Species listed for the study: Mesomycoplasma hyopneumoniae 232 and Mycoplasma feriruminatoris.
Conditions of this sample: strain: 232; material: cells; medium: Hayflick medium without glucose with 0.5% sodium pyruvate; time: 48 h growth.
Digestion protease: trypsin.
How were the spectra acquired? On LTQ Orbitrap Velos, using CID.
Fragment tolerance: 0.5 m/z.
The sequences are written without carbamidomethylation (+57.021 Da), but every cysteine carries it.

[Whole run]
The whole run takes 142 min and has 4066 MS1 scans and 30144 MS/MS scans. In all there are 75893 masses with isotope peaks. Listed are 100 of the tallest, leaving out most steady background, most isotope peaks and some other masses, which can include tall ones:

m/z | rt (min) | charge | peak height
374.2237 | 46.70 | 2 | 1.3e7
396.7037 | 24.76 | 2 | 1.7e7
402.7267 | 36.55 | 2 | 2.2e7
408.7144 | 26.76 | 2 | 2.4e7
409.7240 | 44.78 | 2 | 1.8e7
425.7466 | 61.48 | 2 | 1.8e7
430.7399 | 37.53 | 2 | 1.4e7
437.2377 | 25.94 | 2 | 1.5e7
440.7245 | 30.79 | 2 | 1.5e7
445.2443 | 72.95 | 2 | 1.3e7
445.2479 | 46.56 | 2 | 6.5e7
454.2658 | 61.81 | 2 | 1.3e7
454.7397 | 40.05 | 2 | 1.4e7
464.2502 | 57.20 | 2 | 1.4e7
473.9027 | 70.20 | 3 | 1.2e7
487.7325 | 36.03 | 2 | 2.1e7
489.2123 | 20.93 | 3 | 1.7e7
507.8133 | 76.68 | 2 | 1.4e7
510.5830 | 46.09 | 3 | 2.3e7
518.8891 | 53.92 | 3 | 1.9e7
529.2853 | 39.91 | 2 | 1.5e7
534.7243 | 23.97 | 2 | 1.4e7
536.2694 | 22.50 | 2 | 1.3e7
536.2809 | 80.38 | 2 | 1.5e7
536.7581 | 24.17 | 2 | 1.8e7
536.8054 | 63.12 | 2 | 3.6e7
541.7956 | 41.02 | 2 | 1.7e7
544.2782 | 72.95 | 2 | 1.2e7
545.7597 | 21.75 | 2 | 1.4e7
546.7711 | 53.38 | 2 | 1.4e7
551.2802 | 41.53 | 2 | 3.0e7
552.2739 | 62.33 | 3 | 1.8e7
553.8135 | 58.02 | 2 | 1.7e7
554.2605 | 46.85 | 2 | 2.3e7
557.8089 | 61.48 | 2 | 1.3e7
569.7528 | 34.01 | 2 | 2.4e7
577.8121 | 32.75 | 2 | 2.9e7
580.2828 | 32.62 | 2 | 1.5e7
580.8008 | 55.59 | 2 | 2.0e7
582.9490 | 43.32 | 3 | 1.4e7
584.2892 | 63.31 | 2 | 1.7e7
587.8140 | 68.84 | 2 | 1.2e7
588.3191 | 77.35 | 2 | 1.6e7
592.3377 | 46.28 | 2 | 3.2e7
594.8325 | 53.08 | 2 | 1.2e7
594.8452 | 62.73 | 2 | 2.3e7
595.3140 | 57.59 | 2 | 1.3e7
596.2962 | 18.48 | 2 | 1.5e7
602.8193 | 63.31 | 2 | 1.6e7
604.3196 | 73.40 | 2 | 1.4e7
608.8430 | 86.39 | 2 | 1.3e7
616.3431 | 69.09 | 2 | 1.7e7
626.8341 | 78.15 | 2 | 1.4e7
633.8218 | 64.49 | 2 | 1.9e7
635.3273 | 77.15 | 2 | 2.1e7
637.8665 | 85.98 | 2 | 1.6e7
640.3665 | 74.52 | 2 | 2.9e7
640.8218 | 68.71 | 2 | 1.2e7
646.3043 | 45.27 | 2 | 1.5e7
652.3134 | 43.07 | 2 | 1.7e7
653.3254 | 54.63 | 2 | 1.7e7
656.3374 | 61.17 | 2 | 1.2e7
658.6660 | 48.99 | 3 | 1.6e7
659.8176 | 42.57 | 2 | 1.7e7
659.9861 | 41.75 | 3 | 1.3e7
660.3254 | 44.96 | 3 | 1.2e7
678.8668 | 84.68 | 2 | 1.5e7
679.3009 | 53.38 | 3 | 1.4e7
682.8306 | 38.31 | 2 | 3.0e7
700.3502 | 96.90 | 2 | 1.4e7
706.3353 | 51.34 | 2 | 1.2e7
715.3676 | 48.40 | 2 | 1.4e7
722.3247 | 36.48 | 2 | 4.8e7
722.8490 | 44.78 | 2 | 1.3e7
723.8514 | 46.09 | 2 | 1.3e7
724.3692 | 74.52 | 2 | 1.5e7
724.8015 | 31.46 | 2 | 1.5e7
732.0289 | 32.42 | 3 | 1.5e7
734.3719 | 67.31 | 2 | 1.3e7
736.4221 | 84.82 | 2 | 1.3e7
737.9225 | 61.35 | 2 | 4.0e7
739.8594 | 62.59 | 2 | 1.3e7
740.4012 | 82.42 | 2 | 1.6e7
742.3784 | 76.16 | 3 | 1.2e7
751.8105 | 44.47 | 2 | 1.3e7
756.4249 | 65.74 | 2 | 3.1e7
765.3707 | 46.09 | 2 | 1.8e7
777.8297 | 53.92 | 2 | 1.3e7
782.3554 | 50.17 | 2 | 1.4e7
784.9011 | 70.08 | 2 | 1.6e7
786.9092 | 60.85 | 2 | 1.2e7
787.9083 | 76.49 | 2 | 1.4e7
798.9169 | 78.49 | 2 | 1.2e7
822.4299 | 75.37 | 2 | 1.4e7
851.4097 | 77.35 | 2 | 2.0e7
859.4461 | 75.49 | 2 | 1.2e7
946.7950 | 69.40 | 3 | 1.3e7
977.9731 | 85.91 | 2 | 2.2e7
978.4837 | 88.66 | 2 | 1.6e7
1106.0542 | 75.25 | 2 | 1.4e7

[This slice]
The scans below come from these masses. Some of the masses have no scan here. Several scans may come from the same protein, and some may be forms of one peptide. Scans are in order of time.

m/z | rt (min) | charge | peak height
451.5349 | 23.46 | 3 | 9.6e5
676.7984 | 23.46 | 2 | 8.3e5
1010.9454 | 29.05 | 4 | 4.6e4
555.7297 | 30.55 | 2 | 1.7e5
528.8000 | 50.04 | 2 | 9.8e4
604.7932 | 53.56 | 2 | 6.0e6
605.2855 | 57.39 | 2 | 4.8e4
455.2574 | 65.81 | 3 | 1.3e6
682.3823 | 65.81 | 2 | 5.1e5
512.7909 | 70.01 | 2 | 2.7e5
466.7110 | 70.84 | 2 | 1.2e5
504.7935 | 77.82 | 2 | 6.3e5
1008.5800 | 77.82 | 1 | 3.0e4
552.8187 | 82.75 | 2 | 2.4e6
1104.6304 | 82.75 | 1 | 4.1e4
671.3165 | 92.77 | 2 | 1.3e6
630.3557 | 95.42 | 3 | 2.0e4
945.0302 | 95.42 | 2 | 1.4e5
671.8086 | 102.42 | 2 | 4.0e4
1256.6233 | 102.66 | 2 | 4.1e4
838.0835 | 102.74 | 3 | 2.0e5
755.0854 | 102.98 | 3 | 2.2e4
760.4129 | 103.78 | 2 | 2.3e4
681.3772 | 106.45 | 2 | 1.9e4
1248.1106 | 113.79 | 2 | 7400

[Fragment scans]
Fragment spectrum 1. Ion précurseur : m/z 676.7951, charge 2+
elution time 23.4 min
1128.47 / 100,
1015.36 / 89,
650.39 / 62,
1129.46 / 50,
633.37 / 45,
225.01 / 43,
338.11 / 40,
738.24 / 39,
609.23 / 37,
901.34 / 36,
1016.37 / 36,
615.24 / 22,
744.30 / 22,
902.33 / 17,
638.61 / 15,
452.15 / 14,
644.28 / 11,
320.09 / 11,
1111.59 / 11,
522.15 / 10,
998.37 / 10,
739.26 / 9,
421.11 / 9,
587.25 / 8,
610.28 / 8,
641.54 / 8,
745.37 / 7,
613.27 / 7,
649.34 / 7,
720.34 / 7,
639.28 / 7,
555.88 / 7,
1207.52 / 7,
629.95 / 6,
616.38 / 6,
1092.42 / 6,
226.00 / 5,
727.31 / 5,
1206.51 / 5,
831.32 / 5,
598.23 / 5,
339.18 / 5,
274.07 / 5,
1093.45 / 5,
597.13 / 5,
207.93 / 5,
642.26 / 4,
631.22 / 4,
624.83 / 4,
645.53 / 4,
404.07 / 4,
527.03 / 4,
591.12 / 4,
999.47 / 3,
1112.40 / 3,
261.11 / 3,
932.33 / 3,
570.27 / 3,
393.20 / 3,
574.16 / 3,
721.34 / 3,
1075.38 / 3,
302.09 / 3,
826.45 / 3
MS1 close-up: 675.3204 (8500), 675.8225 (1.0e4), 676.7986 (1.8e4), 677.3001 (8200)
Peaks accounted for: 1128.47 y9+ | 1015.36 y8+ | 1129.46 y9+ isotope | 633.37 y10++ | 225.01 b2+ | 338.11 b3+ | 738.24 y6+ | 609.23 y5+ | 901.34 y7+ | 1016.37 y8+ isotope | 615.24 b5+ | 744.30 b6+ | 902.33 y7+ isotope | 452.15 b4+ | 320.09 b3-H2O+ | 522.15 y4+ | 998.37 y8-NH3+ | 739.26 y6+ isotope | 421.11 y3+ | 587.25 a5+ | 610.28 y5+ isotope | 745.37 b6+ isotope | 720.34 y6-H2O+ | 616.38 b5+ isotope | 1092.42 b9+ | 727.31 b6-NH3+ | 1206.51 b10+ | 831.32 b7+ | 598.23 b5-NH3+ | 1093.45 b9+ isotope | 597.13 b5-H2O+ | 404.07 y3-NH3+ | 591.12 y5-H2O+ | 999.47 y8-NH3+ isotope | 261.11 y2+ | 932.33 b8+ | 721.34 y6-H2O+ isotope | 1075.38 b9-NH3+
Assignment: SHLNYESTCNK
Estimated confidence: 0.90

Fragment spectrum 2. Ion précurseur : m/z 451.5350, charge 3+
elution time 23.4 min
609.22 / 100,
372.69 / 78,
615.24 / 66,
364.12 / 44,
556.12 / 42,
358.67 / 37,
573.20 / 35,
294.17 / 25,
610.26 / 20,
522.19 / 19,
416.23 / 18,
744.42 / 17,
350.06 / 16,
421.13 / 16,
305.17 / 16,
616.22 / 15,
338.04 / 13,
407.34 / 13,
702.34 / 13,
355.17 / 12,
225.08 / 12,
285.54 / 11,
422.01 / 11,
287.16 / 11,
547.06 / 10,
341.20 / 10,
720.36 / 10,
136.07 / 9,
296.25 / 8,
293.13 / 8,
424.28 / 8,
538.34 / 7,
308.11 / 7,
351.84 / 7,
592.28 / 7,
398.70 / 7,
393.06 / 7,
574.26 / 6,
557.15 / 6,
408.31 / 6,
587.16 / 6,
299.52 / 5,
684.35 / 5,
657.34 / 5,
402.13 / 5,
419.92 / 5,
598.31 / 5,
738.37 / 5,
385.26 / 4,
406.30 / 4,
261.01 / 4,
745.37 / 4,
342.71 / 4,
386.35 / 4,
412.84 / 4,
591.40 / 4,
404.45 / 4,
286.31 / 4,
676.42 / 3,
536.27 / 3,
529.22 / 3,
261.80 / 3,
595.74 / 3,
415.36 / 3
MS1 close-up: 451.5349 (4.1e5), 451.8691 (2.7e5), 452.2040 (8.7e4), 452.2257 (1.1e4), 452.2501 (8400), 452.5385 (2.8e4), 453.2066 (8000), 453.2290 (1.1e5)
Same neutral mass as scan 1, in a different charge state and at about the same time. Recurring here: scan 1's b2+, b3+, b5+, b6+, y3+, y4+, y5+ and y6+.
Peaks accounted for: 609.22 y5+ | 372.69 b6++ | 615.24 b5+ | 364.12 b6-H2O++ or b6-NH3++ | 610.26 y5+ isotope | 522.19 y4+ | 416.23 b7++ | 744.42 b6+ | 421.13 y3+ | 305.17 y5++ | 616.22 b5+ isotope | 338.04 b3+ | 407.34 b7-H2O++ | 225.08 b2+ | 547.06 b9++ | 136.07 immonium Y | 296.25 y5-H2O++ | 308.11 b5++ | 738.37 y6+ | 745.37 b6+ isotope
Assignment: SHLNYESTCNK
Estimated confidence: 0.99

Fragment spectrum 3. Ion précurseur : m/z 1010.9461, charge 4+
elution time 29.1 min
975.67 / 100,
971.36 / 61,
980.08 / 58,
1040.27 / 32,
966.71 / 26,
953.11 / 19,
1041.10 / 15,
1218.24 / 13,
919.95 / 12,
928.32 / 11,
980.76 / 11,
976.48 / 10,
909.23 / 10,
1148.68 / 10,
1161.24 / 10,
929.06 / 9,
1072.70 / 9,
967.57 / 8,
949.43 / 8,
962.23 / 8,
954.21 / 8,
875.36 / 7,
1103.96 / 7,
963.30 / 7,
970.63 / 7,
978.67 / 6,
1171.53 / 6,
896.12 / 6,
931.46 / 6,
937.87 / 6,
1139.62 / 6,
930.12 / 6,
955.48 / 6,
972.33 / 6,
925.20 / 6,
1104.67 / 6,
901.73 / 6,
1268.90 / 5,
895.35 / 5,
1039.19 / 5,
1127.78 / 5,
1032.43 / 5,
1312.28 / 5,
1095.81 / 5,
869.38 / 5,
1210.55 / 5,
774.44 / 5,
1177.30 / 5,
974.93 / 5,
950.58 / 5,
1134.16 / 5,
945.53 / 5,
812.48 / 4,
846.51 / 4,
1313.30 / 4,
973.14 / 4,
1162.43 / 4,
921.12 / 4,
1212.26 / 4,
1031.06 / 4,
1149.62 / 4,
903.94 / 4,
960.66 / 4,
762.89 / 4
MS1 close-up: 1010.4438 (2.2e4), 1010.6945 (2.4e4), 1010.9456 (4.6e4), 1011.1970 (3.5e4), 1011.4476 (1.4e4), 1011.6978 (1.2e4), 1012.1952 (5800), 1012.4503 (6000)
Peaks accounted for: no assignments
Assignment: no reliable match

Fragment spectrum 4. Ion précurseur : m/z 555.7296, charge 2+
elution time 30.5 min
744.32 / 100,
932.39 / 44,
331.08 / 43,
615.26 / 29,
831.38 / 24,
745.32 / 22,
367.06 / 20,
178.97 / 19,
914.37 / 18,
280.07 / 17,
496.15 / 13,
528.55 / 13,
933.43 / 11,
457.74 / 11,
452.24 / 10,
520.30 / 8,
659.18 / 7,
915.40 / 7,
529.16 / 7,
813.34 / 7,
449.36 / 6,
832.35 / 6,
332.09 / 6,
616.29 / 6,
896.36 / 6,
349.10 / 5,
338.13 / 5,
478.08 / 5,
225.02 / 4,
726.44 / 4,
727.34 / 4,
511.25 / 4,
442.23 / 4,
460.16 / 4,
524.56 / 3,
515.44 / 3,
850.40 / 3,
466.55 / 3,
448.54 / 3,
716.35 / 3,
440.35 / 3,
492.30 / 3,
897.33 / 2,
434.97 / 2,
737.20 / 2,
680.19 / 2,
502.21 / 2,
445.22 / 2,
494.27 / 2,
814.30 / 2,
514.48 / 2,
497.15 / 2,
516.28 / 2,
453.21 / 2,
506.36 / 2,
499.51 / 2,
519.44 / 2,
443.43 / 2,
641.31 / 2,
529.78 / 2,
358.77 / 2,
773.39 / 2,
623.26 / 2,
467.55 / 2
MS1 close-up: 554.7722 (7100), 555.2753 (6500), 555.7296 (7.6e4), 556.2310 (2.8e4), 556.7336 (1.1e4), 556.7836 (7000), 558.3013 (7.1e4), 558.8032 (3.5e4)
Against scan 1, the neutral mass is about 242.13 Da lighter. Shared peaks include that scan's b2+, b3+, b4+, b5+, b6+, b7+ and b8+. Shifted by that mass: scan 1's y3+ to 178.97 (y1+ here), y4+ to 280.07 (y2+ here), y5+ to 367.06 (y3+ here), y6+ to 496.15 (y4+ here), y7+ to 659.18 (y5+ here).
Peaks accounted for: 744.32 b6+ | 932.39 b8+ | 615.26 b5+ | 831.38 b7+ | 745.32 b6+ isotope | 367.06 y3+ | 178.97 y1+ | 914.37 b8-H2O+ | 280.07 y2+ | 496.15 y4+ | 933.43 b8+ isotope | 452.24 b4+ | 659.18 y5+ | 813.34 b7-H2O+ | 832.35 b7+ isotope | 616.29 b5+ isotope | 349.10 y3-H2O+ | 338.13 b3+ | 478.08 y4-H2O+ | 225.02 b2+ | 716.35 a6+ | 497.15 y4+ isotope | 453.21 b4+ isotope
Assignment: SHLNYESTC
Estimated confidence: 0.99

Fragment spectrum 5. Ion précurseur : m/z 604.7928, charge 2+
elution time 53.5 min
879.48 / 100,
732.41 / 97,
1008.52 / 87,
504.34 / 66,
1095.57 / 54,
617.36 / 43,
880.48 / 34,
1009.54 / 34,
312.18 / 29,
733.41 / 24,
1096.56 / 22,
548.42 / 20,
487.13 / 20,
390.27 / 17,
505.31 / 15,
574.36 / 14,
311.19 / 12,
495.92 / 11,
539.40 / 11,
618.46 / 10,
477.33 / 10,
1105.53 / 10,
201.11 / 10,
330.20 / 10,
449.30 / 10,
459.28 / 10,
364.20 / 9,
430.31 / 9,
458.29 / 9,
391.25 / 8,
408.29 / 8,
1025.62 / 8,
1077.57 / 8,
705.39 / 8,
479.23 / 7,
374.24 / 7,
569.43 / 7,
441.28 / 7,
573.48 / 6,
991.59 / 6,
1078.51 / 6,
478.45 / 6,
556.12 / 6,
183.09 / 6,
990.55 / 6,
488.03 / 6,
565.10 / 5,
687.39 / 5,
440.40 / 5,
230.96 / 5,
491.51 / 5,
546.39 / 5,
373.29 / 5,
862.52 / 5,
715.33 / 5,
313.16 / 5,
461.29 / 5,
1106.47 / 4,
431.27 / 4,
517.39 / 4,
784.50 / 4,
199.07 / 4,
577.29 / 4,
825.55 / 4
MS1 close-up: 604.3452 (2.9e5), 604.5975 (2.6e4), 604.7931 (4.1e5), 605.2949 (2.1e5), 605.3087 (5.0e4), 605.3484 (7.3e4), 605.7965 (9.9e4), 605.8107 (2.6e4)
Peaks accounted for: 879.48 y7+ | 732.41 y6+ | 1008.52 y8+ | 504.34 y4+ | 1095.57 y9+ | 617.36 y5+ | 880.48 y7+ isotope | 1009.54 y8+ isotope | 312.18 b3-H2O+ | 733.41 y6+ isotope | 1096.56 y9+ isotope | 548.42 y9++ | 390.27 y3+ | 505.31 y4+ isotope | 574.36 b5-H2O+ | 495.92 y8-H2O++ | 539.40 y9-H2O++ | 618.46 y5+ isotope | 477.33 b4+ | 201.11 b2+ | 330.20 b3+ | 449.30 a4+ | 459.28 b4-H2O+ | 1077.57 y9-H2O+ | 705.39 b6+ | 991.59 y8-NH3+ | 183.09 b2-H2O+ | 990.55 y8-H2O+ | 687.39 b6-H2O+ | 440.40 y7++ | 373.29 y3-NH3+ | 862.52 y7-NH3+ | 715.33 y6-NH3+
Assignment: ISEFDLNNEK
Estimated confidence: 0.99

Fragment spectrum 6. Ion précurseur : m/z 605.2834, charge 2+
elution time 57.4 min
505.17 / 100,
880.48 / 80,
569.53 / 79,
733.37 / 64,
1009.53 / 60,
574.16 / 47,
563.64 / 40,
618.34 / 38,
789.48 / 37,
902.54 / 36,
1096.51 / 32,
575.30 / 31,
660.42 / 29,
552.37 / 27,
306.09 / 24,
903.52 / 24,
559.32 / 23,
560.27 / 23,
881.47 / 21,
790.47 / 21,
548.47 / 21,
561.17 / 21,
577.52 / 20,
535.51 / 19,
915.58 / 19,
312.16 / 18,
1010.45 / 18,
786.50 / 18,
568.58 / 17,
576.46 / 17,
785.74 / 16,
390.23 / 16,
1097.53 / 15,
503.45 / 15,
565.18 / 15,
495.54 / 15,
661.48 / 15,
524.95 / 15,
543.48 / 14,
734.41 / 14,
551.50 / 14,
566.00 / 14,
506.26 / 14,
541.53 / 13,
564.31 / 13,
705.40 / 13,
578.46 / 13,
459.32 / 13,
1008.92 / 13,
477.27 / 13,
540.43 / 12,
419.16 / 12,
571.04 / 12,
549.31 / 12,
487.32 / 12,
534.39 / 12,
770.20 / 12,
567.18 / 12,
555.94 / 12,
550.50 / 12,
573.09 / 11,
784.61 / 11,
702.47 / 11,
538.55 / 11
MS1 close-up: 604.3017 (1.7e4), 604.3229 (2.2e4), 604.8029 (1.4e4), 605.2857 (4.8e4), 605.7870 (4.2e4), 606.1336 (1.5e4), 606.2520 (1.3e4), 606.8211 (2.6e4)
Compared with scan 5, the neutral mass is about 0.98 Da heavier. Recurring here: that scan's b4+, b6+ and y3+.
Peaks accounted for: 505.17 y4+ | 880.48 y7+ | 733.37 y6+ | 1009.53 y8+ | 618.34 y5+ | 1096.51 y9+ | 881.47 y7+ isotope | 312.16 b3-H2O+ | 1010.45 y8+ isotope | 390.23 y3+ | 1097.53 y9+ isotope | 734.41 y6+ isotope | 506.26 y4+ isotope | 564.31 a5+ | 705.40 b6+ | 459.32 b4-H2O+ | 477.27 b4+
Assignment: ISEFDLN(+0.98)NEK
Estimated confidence: 0.90
Runners-up: ISEFDLNN(+0.98)EK (0.10)
The doubt is over which residue is modified.

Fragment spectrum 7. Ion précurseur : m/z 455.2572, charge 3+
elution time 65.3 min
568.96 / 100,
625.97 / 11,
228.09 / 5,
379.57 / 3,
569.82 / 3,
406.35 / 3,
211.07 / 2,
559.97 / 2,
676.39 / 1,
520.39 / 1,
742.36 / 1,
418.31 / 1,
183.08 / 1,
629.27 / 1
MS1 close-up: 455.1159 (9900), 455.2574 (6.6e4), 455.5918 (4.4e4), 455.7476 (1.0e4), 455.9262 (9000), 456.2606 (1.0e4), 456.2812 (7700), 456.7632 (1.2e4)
Peaks accounted for: 568.96 y10++ | 625.97 y11++ | 228.09 b2+ | 379.57 y10+++ | 211.07 b2-NH3+ | 742.36 y6+ | 629.27 y5+
Assignment: INPALIIEESHK
Estimated confidence: 0.90

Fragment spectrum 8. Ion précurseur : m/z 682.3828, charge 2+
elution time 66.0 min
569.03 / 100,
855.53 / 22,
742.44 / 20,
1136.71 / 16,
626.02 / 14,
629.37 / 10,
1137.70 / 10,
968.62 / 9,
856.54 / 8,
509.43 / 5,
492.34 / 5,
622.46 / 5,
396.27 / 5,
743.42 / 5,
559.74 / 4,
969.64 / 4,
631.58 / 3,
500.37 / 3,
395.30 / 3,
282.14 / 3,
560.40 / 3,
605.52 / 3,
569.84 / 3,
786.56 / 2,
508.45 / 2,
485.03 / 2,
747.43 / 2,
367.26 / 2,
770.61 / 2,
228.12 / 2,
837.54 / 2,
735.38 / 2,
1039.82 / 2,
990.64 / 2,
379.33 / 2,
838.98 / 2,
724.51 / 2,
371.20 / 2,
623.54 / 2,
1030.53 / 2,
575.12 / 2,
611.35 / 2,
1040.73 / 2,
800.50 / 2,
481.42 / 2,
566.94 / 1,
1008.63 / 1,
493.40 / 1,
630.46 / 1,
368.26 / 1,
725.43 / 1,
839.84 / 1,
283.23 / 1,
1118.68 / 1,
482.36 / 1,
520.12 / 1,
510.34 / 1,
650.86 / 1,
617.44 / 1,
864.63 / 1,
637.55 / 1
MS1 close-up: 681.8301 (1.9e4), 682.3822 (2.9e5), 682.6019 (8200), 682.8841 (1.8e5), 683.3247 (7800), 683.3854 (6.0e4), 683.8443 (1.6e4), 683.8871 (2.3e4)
The same neutral mass as scan 7, in a different charge state. Recurring here: that scan's b2+, y5+, y6+, y10++ and y11++.
Peaks accounted for: 569.03 y10++ | 855.53 y7+ | 742.44 y6+ | 1136.71 y10+ | 626.02 y11++ | 629.37 y5+ | 1137.70 y10+ isotope | 968.62 y8+ | 856.54 y7+ isotope | 509.43 b5+ | 492.34 b5-NH3+ | 622.46 b6+ | 396.27 b4+ | 743.42 y6+ isotope | 969.64 y8+ isotope | 500.37 y4+ | 605.52 b6-NH3+ | 485.03 y8++ | 228.12 b2+ | 623.54 b6+ isotope | 493.40 b5-NH3+ isotope | 630.46 y5+ isotope | 510.34 b5+ isotope
Assignment: INPALIIEESHK
Estimated confidence: 0.99

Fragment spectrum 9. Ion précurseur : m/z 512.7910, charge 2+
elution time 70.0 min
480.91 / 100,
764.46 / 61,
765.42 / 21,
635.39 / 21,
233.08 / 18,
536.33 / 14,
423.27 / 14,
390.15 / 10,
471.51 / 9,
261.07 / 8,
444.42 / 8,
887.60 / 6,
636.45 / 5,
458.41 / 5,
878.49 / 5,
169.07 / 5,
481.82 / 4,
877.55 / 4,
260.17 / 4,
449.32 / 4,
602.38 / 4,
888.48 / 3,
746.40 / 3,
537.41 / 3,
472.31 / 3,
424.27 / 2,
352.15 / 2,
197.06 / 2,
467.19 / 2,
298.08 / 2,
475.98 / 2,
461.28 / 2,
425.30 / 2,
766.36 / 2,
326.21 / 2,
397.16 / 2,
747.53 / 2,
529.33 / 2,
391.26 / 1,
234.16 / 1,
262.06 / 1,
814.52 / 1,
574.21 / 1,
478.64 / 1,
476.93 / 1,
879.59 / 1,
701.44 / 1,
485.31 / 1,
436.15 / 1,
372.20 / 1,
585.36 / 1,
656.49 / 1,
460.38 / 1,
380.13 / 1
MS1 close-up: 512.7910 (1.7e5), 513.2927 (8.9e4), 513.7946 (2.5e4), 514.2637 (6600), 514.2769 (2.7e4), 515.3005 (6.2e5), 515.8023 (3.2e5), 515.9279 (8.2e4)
Peaks accounted for: 764.46 y6+ | 765.42 b6+ | 635.39 y5+ | 233.08 a2+ | 536.33 y4+ | 423.27 y3+ | 390.15 b3+ | 261.07 b2+ | 636.45 y5+ isotope | 878.49 b7+ | 877.55 y7+ | 260.17 y2+ | 602.38 b5+ | 746.40 y6-H2O+ | 537.41 y4+ isotope | 424.27 y3+ isotope | 766.36 b6+ isotope | 747.53 y6-H2O+ isotope | 391.26 b3+ isotope | 879.59 b7+ isotope
Assignment: M(+15.99)IEVLYIK
Estimated confidence: 0.99

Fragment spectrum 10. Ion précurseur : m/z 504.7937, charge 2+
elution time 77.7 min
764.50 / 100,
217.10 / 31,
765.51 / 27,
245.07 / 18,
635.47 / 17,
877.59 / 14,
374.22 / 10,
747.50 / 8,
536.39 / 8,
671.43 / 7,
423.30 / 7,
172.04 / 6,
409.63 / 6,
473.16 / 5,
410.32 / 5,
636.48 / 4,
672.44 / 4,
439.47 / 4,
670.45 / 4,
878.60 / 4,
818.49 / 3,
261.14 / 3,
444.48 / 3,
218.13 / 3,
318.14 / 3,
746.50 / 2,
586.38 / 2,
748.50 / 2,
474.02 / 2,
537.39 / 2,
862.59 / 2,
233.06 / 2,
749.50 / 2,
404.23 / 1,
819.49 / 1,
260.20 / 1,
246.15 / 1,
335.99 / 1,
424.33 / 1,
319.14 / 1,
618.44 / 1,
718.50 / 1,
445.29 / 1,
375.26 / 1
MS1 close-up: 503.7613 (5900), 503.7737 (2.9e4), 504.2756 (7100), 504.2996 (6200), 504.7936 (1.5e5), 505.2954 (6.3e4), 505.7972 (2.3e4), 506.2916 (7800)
Compared with scan 9, the neutral mass is about 15.99 Da lighter. Recurring here: that scan's y2+, y3+, y4+, y5+, y6+ and y7+. Moved by the same mass: scan 9's b2+ to 245.07, b3+ to 374.22, b5+ to 586.38.
Peaks accounted for: 764.50 y6+ | 217.10 a2+ | 765.51 y6+ isotope | 245.07 b2+ | 635.47 y5+ | 877.59 y7+ | 374.22 b3+ | 747.50 y6-NH3+ | 536.39 y4+ | 423.30 y3+ | 473.16 b4+ | 636.48 y5+ isotope | 439.47 y7++ | 878.60 y7+ isotope | 746.50 y6-H2O+ | 586.38 b5+ | 748.50 y6-NH3+ isotope | 474.02 b4+ isotope | 537.39 y4+ isotope | 260.20 y2+ | 424.33 y3+ isotope | 375.26 b3+ isotope
Assignment: MIEVLYIK
Estimated confidence: 0.99

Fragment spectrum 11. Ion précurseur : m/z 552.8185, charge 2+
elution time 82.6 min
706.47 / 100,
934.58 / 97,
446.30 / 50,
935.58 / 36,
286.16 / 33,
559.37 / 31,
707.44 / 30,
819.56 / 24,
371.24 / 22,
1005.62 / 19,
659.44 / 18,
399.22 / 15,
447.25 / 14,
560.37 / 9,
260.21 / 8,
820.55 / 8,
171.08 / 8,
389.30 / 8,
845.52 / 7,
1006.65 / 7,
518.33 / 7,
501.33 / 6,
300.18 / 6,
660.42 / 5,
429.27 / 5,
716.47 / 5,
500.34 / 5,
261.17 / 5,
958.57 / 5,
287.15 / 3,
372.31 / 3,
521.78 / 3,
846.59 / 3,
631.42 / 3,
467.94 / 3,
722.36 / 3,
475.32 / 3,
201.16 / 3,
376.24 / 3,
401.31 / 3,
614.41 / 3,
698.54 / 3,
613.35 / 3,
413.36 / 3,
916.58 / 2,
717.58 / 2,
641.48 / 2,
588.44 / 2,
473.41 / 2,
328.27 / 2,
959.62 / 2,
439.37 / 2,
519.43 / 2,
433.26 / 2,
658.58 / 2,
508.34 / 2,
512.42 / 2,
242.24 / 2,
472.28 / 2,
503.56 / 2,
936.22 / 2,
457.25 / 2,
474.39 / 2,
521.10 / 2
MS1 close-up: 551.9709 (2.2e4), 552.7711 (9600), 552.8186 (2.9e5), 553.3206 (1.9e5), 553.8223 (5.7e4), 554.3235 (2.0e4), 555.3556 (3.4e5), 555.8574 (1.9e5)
Peaks accounted for: 706.47 y6+ | 934.58 y8+ | 446.30 y4+ | 935.58 y8+ isotope | 286.16 b3+ | 559.37 y5+ | 707.44 y6+ isotope | 819.56 y7+ | 371.24 a4+ or y3-H2O+ | 1005.62 y9+ | 659.44 b6+ | 399.22 b4+ | 447.25 y4+ isotope | 560.37 y5+ isotope | 260.21 y2+ | 820.55 y7+ isotope | 171.08 b2+ | 389.30 y3+ | 845.52 b8+ | 1006.65 y9+ isotope | 518.33 a5+ | 660.42 b6+ isotope | 429.27 y4-NH3+ | 716.47 b7+ | 958.57 b9+ | 846.59 b8+ isotope | 631.42 a6+ | 467.94 y8++ | 916.58 y8-H2O+ | 717.58 b7+ isotope | 641.48 b6-H2O+ | 959.62 b9+ isotope | 242.24 y2-H2O+
Assignment: VADLFIGELK
Estimated confidence: 0.99

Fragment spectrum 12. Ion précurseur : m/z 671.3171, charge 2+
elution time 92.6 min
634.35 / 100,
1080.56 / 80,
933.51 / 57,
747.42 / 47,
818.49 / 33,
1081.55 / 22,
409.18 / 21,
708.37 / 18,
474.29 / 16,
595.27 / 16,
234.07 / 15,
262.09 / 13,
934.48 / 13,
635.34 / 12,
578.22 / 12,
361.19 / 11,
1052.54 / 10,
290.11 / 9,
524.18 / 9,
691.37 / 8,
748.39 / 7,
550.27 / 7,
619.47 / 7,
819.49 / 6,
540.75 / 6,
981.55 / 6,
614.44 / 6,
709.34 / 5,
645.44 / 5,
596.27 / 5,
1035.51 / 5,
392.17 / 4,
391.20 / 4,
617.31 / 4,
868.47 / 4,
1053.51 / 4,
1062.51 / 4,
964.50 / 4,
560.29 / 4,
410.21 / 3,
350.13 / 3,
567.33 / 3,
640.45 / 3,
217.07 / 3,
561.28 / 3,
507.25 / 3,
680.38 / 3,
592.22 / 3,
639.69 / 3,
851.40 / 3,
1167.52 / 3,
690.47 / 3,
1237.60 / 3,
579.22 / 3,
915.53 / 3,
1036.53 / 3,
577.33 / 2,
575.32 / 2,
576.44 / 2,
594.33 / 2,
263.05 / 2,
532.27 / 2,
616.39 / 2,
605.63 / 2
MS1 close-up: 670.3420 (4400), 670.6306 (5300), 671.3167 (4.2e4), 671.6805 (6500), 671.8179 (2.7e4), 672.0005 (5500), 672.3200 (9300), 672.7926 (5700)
Peaks accounted for: 634.35 y5+ | 1080.56 y9+ | 933.51 y8+ | 747.42 y6+ | 818.49 y7+ | 1081.55 y9+ isotope | 409.18 b3+ | 708.37 b6+ | 474.29 y4+ | 595.27 b5+ | 234.07 a2+ | 262.09 b2+ | 934.48 y8+ isotope | 635.34 y5+ isotope | 578.22 b5-NH3+ | 361.19 y3+ | 1052.54 b9+ | 290.11 y2+ | 524.18 b4+ | 691.37 b6-NH3+ | 748.39 y6+ isotope | 819.49 y7+ isotope | 540.75 y9++ | 981.55 b8+ | 614.44 y10++ | 709.34 b6+ isotope | 596.27 b5+ isotope | 1035.51 b9-NH3+ | 392.17 b3-NH3+ | 391.20 b3-H2O+ | 617.31 y5-NH3+ | 868.47 b7+ | 1053.51 b9+ isotope | 1062.51 y9-H2O+ | 964.50 b8-NH3+ | 410.21 b3+ isotope | 567.33 a5+ | 507.25 b4-NH3+ | 680.38 a6+ | 851.40 b7-NH3+ | 1167.52 b10+ | 690.47 b6-H2O+ | 579.22 b5-NH3+ isotope | 915.53 y8-H2O+ | 1036.53 b9-NH3+ isotope | 577.33 b5-H2O+ | 616.39 y5-H2O+
Assignment: NFFDAICLADR
Estimated confidence: 0.99

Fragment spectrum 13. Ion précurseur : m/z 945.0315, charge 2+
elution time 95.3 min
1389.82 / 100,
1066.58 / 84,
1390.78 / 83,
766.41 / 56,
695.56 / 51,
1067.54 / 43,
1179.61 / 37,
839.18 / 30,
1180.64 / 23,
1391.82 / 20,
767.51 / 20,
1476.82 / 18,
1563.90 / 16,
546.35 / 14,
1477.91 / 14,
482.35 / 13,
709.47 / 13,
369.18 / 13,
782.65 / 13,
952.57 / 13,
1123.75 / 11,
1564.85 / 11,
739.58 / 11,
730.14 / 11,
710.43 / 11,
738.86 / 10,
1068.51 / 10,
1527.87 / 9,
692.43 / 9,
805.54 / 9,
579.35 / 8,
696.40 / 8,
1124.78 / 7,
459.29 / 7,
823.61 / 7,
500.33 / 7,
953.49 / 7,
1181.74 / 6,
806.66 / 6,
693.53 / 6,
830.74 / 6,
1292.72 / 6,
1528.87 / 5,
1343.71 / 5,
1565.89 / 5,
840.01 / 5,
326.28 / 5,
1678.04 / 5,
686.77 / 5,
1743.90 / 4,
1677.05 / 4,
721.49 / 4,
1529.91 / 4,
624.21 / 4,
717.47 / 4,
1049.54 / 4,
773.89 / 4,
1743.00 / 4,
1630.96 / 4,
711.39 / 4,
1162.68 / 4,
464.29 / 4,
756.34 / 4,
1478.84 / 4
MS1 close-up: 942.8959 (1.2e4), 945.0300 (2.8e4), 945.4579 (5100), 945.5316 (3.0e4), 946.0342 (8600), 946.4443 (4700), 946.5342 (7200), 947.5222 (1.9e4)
Peaks accounted for: 1389.82 y12+ | 1066.58 y9+ | 1390.78 y12+ isotope | 766.41 y7+ | 695.56 y12++ | 1067.54 y9+ isotope | 1179.61 y10+ | 839.18 y15++ | 767.51 y7+ isotope | 1476.82 y13+ | 1563.90 y14+ | 546.35 y5+ | 1477.91 y13+ isotope | 482.35 b5-H2O+ | 709.47 y6+ | 782.65 y14++ | 952.57 y8+ | 1123.75 b10+ | 1564.85 y14+ isotope | 730.14 y13-H2O++ | 710.43 b7+ | 738.86 y13++ | 692.43 b7-H2O+ or y6-NH3+ | 805.54 b8-H2O+ | 579.35 b6-H2O+ | 1124.78 b10+ isotope | 459.29 y4+ | 823.61 b8+ | 500.33 b5+ | 953.49 y8+ isotope | 1292.72 y11+ | 1343.71 b12+ | 326.28 b3+ | 1678.04 y15+ isotope | 1743.90 b16+ isotope | 1677.05 y15+ | 1049.54 y9-NH3+ | 1743.00 b16+ | 711.39 b7+ isotope
Assignment: VIISSPIINWGYSAQIK
Estimated confidence: 0.99

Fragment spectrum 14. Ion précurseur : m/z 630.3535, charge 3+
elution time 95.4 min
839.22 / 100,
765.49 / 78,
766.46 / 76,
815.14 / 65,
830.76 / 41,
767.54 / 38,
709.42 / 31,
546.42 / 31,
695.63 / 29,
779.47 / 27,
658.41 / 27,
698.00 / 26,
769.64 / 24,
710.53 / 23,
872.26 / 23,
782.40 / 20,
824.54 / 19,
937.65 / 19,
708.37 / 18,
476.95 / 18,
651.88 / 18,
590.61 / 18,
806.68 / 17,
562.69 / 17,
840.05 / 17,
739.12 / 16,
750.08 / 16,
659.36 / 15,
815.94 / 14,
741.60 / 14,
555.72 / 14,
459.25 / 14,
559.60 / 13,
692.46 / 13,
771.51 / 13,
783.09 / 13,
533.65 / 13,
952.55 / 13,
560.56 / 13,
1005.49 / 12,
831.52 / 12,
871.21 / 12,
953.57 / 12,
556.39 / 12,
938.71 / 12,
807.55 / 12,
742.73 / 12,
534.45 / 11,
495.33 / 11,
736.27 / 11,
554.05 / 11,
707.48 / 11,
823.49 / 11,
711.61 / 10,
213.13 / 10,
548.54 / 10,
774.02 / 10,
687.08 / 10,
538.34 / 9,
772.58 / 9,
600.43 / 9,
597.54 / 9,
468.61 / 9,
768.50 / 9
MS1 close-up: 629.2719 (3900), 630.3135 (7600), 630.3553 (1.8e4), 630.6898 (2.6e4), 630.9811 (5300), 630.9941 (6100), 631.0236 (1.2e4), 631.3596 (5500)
The same neutral mass as scan 13, at another charge and at about the same time. Recurring here: that scan's y5+, y6+, y7+, y8+, y12++, y13++, y14++ and y15++.
Peaks accounted for: 839.22 y15++ | 766.46 y7+ | 767.54 y7+ isotope | 709.42 y6+ | 546.42 y5+ | 695.63 y12++ | 872.26 b16++ | 782.40 y14++ | 937.65 b9+ | 476.95 y8++ | 590.61 y10++ | 806.68 b15-H2O++ | 739.12 y13++ | 459.25 y4+ | 692.46 b7-H2O+ or y6-NH3+ | 952.55 y8+ | 938.71 b9+ isotope | 213.13 b2+
Assignment: VIISSPIINWGYSAQIK
Estimated confidence: 0.99

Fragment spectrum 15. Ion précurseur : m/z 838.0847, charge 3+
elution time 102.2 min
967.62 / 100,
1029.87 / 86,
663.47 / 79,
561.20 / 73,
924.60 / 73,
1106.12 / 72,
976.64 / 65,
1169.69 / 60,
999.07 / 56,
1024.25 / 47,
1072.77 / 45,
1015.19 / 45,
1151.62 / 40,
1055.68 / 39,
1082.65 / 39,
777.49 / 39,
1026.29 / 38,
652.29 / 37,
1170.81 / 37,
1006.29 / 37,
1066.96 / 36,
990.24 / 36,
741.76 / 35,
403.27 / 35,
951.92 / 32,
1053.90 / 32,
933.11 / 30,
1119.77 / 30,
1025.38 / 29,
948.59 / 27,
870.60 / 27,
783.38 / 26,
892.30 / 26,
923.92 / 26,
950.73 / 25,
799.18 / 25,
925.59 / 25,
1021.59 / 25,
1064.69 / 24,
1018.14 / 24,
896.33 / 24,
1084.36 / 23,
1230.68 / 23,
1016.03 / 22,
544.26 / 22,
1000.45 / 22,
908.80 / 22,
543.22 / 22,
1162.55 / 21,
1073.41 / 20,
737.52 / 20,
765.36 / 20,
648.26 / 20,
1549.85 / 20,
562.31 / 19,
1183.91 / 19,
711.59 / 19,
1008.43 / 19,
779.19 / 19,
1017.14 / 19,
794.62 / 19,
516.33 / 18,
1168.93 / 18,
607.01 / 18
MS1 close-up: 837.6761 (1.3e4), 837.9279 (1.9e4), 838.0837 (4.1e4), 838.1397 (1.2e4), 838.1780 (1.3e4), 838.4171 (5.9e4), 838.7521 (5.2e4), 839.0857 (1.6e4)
Peaks accounted for: 663.47 y6+ | 561.20 b5+ | 924.60 y8+ | 976.64 y19++ | 1169.69 y11+ | 999.07 b19++ | 1055.68 b20++ | 1082.65 y10+ | 777.49 y7+ | 1026.29 y20++ | 1170.81 y11+ isotope | 990.24 b19-H2O++ | 403.27 y4+ | 933.11 y18++ | 1119.77 b22++ | 1064.69 y10-H2O+ | 1084.36 b21++ | 1230.68 b12+ | 544.26 b5-NH3+ | 1000.45 b10+ | 648.26 b6+ | 562.31 b5+ isotope | 1183.91 b23++ or y23-H2O++ | 516.33 y5+ | 607.01 b12-H2O++
Assignment: QADFVSPSPAETISGTFNFLGAQK
Estimated confidence: 0.99

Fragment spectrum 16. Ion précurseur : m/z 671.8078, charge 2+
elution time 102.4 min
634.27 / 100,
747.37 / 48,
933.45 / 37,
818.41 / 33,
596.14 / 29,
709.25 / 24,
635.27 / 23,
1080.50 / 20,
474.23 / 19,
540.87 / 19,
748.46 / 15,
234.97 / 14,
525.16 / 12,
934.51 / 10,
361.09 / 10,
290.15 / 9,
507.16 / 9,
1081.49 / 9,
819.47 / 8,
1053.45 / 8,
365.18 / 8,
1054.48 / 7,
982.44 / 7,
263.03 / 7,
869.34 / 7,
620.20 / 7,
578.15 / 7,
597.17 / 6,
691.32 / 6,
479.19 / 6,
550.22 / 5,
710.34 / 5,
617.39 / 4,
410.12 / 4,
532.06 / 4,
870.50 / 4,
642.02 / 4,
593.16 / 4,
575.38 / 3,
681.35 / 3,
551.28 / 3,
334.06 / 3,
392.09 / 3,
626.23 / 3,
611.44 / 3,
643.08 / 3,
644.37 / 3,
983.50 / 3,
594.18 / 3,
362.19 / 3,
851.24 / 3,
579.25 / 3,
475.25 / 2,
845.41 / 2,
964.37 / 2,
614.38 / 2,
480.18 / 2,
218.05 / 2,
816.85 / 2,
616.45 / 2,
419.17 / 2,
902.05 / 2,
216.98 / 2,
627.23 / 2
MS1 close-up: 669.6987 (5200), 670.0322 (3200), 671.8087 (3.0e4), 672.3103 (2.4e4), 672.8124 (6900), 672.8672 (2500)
Relative to scan 12, this peptide measures about 0.98 Da heavier. Shared peaks include that scan's y4+, y5+, y6+, y7+, y8+, y9+, y9++ and y10++.
Peaks accounted for: 634.27 y5+ | 747.37 y6+ | 933.45 y8+ | 818.41 y7+ | 596.14 b5+ | 709.25 b6+ | 635.27 y5+ isotope | 1080.50 y9+ | 474.23 y4+ | 540.87 y9++ | 748.46 y6+ isotope | 234.97 a2+ | 525.16 b4+ | 934.51 y8+ isotope | 361.09 y3+ | 290.15 y2+ | 507.16 b4-H2O+ | 1081.49 y9+ isotope | 819.47 y7+ isotope | 1053.45 b9+ | 982.44 b8+ | 263.03 b2+ | 869.34 b7+ | 578.15 b5-H2O+ | 597.17 b5+ isotope | 691.32 b6-H2O+ | 710.34 b6+ isotope | 410.12 b3+ | 870.50 b7+ isotope | 392.09 b3-H2O+ | 983.50 b8+ isotope | 362.19 y3+ isotope | 851.24 b7-H2O+ | 475.25 y4+ isotope | 964.37 b8-H2O+ | 614.38 y10++
Assignment: N(+0.98)FFDAICLADR
Estimated confidence: 0.99

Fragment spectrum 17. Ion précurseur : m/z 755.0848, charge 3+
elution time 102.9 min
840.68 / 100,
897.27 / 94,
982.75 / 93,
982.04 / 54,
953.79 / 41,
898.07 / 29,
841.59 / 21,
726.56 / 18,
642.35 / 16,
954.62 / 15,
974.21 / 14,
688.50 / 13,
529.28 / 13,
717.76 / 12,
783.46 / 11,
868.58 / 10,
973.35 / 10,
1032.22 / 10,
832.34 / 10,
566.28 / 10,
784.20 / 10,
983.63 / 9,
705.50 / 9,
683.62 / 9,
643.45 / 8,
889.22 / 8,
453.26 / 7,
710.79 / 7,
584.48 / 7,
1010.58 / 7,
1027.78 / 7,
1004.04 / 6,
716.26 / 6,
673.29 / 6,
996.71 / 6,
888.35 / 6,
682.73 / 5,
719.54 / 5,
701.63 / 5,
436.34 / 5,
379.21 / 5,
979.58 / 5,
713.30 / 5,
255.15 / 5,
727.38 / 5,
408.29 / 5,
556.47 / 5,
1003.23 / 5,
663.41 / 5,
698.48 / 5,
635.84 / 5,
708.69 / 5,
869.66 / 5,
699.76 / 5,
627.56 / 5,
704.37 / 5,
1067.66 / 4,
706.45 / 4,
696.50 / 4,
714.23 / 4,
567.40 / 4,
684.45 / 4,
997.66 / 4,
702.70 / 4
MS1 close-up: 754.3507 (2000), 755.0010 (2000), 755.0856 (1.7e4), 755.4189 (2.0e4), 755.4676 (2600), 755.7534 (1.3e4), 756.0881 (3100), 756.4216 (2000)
Peaks accounted for: 840.68 y15++ | 897.27 y16++ | 982.04 y18++ | 953.79 y17++ | 726.56 y13++ | 642.35 y6+ | 688.50 y19+++ | 529.28 y5+ | 783.46 y14++ | 868.58 y8+ | 566.28 b7-H2O+ | 643.45 y6+ isotope | 453.26 b6-H2O+ | 584.48 b7+ | 996.71 y9+ | 979.58 y9-NH3+ | 869.66 y8+ isotope | 567.40 b7-H2O+ isotope | 997.66 y9+ isotope
Assignment: GGSVGLLNNLENVQIILSAHSK
Estimated confidence: 0.90

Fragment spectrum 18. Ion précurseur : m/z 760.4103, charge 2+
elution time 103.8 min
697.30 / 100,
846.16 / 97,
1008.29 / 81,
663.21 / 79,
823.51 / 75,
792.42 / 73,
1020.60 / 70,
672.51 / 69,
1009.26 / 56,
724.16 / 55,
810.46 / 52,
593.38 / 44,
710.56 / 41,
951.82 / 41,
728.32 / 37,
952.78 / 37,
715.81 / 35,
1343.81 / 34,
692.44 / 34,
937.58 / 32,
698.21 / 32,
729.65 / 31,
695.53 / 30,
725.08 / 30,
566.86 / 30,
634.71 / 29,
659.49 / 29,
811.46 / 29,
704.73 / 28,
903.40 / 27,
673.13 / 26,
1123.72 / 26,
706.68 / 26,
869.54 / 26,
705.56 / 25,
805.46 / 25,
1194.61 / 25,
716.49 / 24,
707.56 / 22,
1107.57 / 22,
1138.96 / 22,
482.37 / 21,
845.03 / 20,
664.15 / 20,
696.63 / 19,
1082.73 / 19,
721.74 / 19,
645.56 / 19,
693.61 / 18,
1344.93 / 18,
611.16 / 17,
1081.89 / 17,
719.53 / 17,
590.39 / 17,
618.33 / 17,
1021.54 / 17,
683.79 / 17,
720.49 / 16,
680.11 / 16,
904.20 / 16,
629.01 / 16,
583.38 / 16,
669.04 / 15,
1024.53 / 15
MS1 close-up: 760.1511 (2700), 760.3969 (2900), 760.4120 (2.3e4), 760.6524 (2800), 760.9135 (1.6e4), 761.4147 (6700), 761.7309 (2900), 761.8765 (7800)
Relative to scan 13, the neutral mass is about 369.24 Da lighter. The peaks in common include that scan's b7+, b8+, b10+ and b12+. Moved by the same mass: scan 13's y8+ to 583.38 (y5+ here), y9+ to 697.30 (y6+ here), y10+ to 810.46 (y7+ here), y12+ to 1020.60 (y9+ here), y13+ to 1107.57 (y10+ here).
Peaks accounted for: 697.30 y6+ | 823.51 b8+ | 1020.60 y9+ | 810.46 y7+ | 710.56 b7+ | 1343.81 b12+ | 937.58 b9+ | 698.21 y6+ isotope | 811.46 y7+ isotope | 1123.72 b10+ | 805.46 b8-H2O+ | 1194.61 y11+ | 1107.57 y10+ | 482.37 b5-H2O+ | 1344.93 b12+ isotope | 1021.54 y9+ isotope | 583.38 y5+
Assignment: VIISSPIINWGYSA
Estimated confidence: 0.99

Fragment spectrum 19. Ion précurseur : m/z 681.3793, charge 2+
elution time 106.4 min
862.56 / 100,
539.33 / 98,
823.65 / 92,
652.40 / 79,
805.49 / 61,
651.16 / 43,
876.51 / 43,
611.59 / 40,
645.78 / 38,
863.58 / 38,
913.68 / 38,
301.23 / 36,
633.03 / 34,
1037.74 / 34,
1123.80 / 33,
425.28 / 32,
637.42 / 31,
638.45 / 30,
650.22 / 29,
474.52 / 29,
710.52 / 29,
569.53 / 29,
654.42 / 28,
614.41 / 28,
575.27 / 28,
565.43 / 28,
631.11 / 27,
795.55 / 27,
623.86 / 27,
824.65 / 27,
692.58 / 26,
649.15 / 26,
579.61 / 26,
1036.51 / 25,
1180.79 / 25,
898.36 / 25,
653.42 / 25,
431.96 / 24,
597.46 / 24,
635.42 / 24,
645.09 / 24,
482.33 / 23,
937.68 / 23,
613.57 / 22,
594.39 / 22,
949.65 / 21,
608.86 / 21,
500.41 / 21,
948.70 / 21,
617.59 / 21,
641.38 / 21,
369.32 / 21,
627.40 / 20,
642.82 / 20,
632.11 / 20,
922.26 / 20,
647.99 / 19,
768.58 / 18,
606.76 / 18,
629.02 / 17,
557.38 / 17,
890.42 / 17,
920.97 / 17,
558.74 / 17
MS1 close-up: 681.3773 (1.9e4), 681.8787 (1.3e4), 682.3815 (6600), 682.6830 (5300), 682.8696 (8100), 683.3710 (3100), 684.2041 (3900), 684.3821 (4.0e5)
Compared with scan 18, the neutral mass is about 158.06 Da lighter. Shared peaks include that scan's b7+, b8+, b9+ and b10+. Moved by the same mass: that scan's y5+ to 425.28 (y3+ here), y6+ to 539.33 (y4+ here), y7+ to 652.40 (y5+ here), y9+ to 862.56 (y7+ here), y10+ to 949.65 (y8+ here).
Peaks accounted for: 862.56 y7+ | 539.33 y4+ | 823.65 b8+ | 652.40 y5+ | 863.58 y7+ isotope | 1123.80 b10+ | 425.28 y3+ | 710.52 b7+ | 824.65 b8+ isotope | 692.58 b7-H2O+ | 1036.51 y9+ | 1180.79 b11+ | 653.42 y5+ isotope | 597.46 b6+ | 635.42 y5-NH3+ | 482.33 b5-H2O+ | 937.68 b9+ | 949.65 y8+ | 500.41 b5+
Assignment: VIISSPIINWGY
Estimated confidence: 0.99

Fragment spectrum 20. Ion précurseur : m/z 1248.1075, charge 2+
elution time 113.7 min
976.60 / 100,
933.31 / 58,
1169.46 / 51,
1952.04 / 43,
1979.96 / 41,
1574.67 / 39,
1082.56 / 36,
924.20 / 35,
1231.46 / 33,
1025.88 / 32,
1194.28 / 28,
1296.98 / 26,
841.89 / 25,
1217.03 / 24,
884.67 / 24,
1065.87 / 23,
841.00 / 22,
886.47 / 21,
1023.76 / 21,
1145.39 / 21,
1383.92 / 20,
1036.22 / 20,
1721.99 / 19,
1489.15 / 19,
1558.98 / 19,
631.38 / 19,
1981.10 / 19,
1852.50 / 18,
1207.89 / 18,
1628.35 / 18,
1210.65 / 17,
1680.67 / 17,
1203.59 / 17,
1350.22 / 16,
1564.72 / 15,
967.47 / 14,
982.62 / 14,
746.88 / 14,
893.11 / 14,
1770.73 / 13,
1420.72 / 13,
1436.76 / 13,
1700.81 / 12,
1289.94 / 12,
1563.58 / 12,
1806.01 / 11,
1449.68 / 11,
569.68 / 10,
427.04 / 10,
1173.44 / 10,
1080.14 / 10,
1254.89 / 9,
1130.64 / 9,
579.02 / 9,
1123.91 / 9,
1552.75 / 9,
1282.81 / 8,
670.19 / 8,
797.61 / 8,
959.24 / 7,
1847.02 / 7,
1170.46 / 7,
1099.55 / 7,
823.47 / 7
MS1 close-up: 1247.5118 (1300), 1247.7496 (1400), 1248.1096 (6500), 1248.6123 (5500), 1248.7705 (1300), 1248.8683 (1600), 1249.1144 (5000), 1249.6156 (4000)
Against scan 15, the neutral mass is about 17.03 Da lighter. The peaks in common include scan 15's y10+, y11+, y18++ and y19++. Shifted by that mass: scan 15's b6+ to 631.38.
Peaks accounted for: 976.60 y19++ | 933.31 y18++ | 1169.46 y11+ | 1952.04 y19+ | 1979.96 b19+ | 1082.56 y10+ | 924.20 y18-H2O++ or y8+ | 1025.88 y9+ or y20++ | 884.67 y17++ | 841.00 y16++ | 1383.92 y13+ | 631.38 b6+ | 1981.10 b19+ isotope | 1680.67 y16+ | 1700.81 b17-H2O+ | 427.04 b4-H2O+ | 1282.81 y12+ | 797.61 b8-H2O+ | 1847.02 y18-H2O+ | 1170.46 y11+ isotope | 1099.55 y21++
Assignment: (-17.03)-QADFVSPSPAETISGTFNFLGAQK
Estimated confidence: 0.99

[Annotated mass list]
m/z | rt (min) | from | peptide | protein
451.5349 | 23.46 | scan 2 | SHLNYESTCNK | acpD
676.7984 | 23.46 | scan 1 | SHLNYESTCNK | acpD
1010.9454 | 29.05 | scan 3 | unlabelled | -
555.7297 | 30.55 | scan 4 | SHLNYESTC | acpD
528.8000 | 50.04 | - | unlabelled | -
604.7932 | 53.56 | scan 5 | ISEFDLNNEK | acpD
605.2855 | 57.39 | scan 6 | ISEFDLN(+0.98)NEK (site uncertain) | acpD
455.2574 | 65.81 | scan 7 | INPALIIEESHK | acpD
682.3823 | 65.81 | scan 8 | INPALIIEESHK | acpD
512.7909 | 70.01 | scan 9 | M(+15.99)IEVLYIK | acpD
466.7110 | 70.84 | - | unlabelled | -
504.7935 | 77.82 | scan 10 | MIEVLYIK | acpD
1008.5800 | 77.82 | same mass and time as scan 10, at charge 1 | MIEVLYIK | acpD
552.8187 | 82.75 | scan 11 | VADLFIGELK | acpD
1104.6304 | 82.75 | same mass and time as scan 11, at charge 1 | VADLFIGELK | acpD
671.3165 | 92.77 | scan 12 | NFFDAICLADR | acpD
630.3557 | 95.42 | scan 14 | VIISSPIINWGYSAQIK | acpD
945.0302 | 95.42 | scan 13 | VIISSPIINWGYSAQIK | acpD
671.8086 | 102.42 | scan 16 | N(+0.98)FFDAICLADR | acpD
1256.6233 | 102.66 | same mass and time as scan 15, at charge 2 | QADFVSPSPAETISGTFNFLGAQK | acpD
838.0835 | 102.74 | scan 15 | QADFVSPSPAETISGTFNFLGAQK | acpD
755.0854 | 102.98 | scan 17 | GGSVGLLNNLENVQIILSAHSK | acpD
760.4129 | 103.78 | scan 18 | VIISSPIINWGYSA | acpD
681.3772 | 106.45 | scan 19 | VIISSPIINWGY | acpD
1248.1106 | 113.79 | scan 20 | (-17.03)-QADFVSPSPAETISGTFNFLGAQK | acpD

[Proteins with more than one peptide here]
- Scans 1, 2, 4, 5, 6, 7, 8, 9, 10, 11, 12, 13, 14, 15, 16, 17, 18, 19 and 20: 12 peptides of Acyl carrier protein phosphodiesterase (acpD, Q600K2, Mesomycoplasma hyopneumoniae). These scans cover residues 1-29, 37-46, 79-106 and 116-173 of its 194 residues.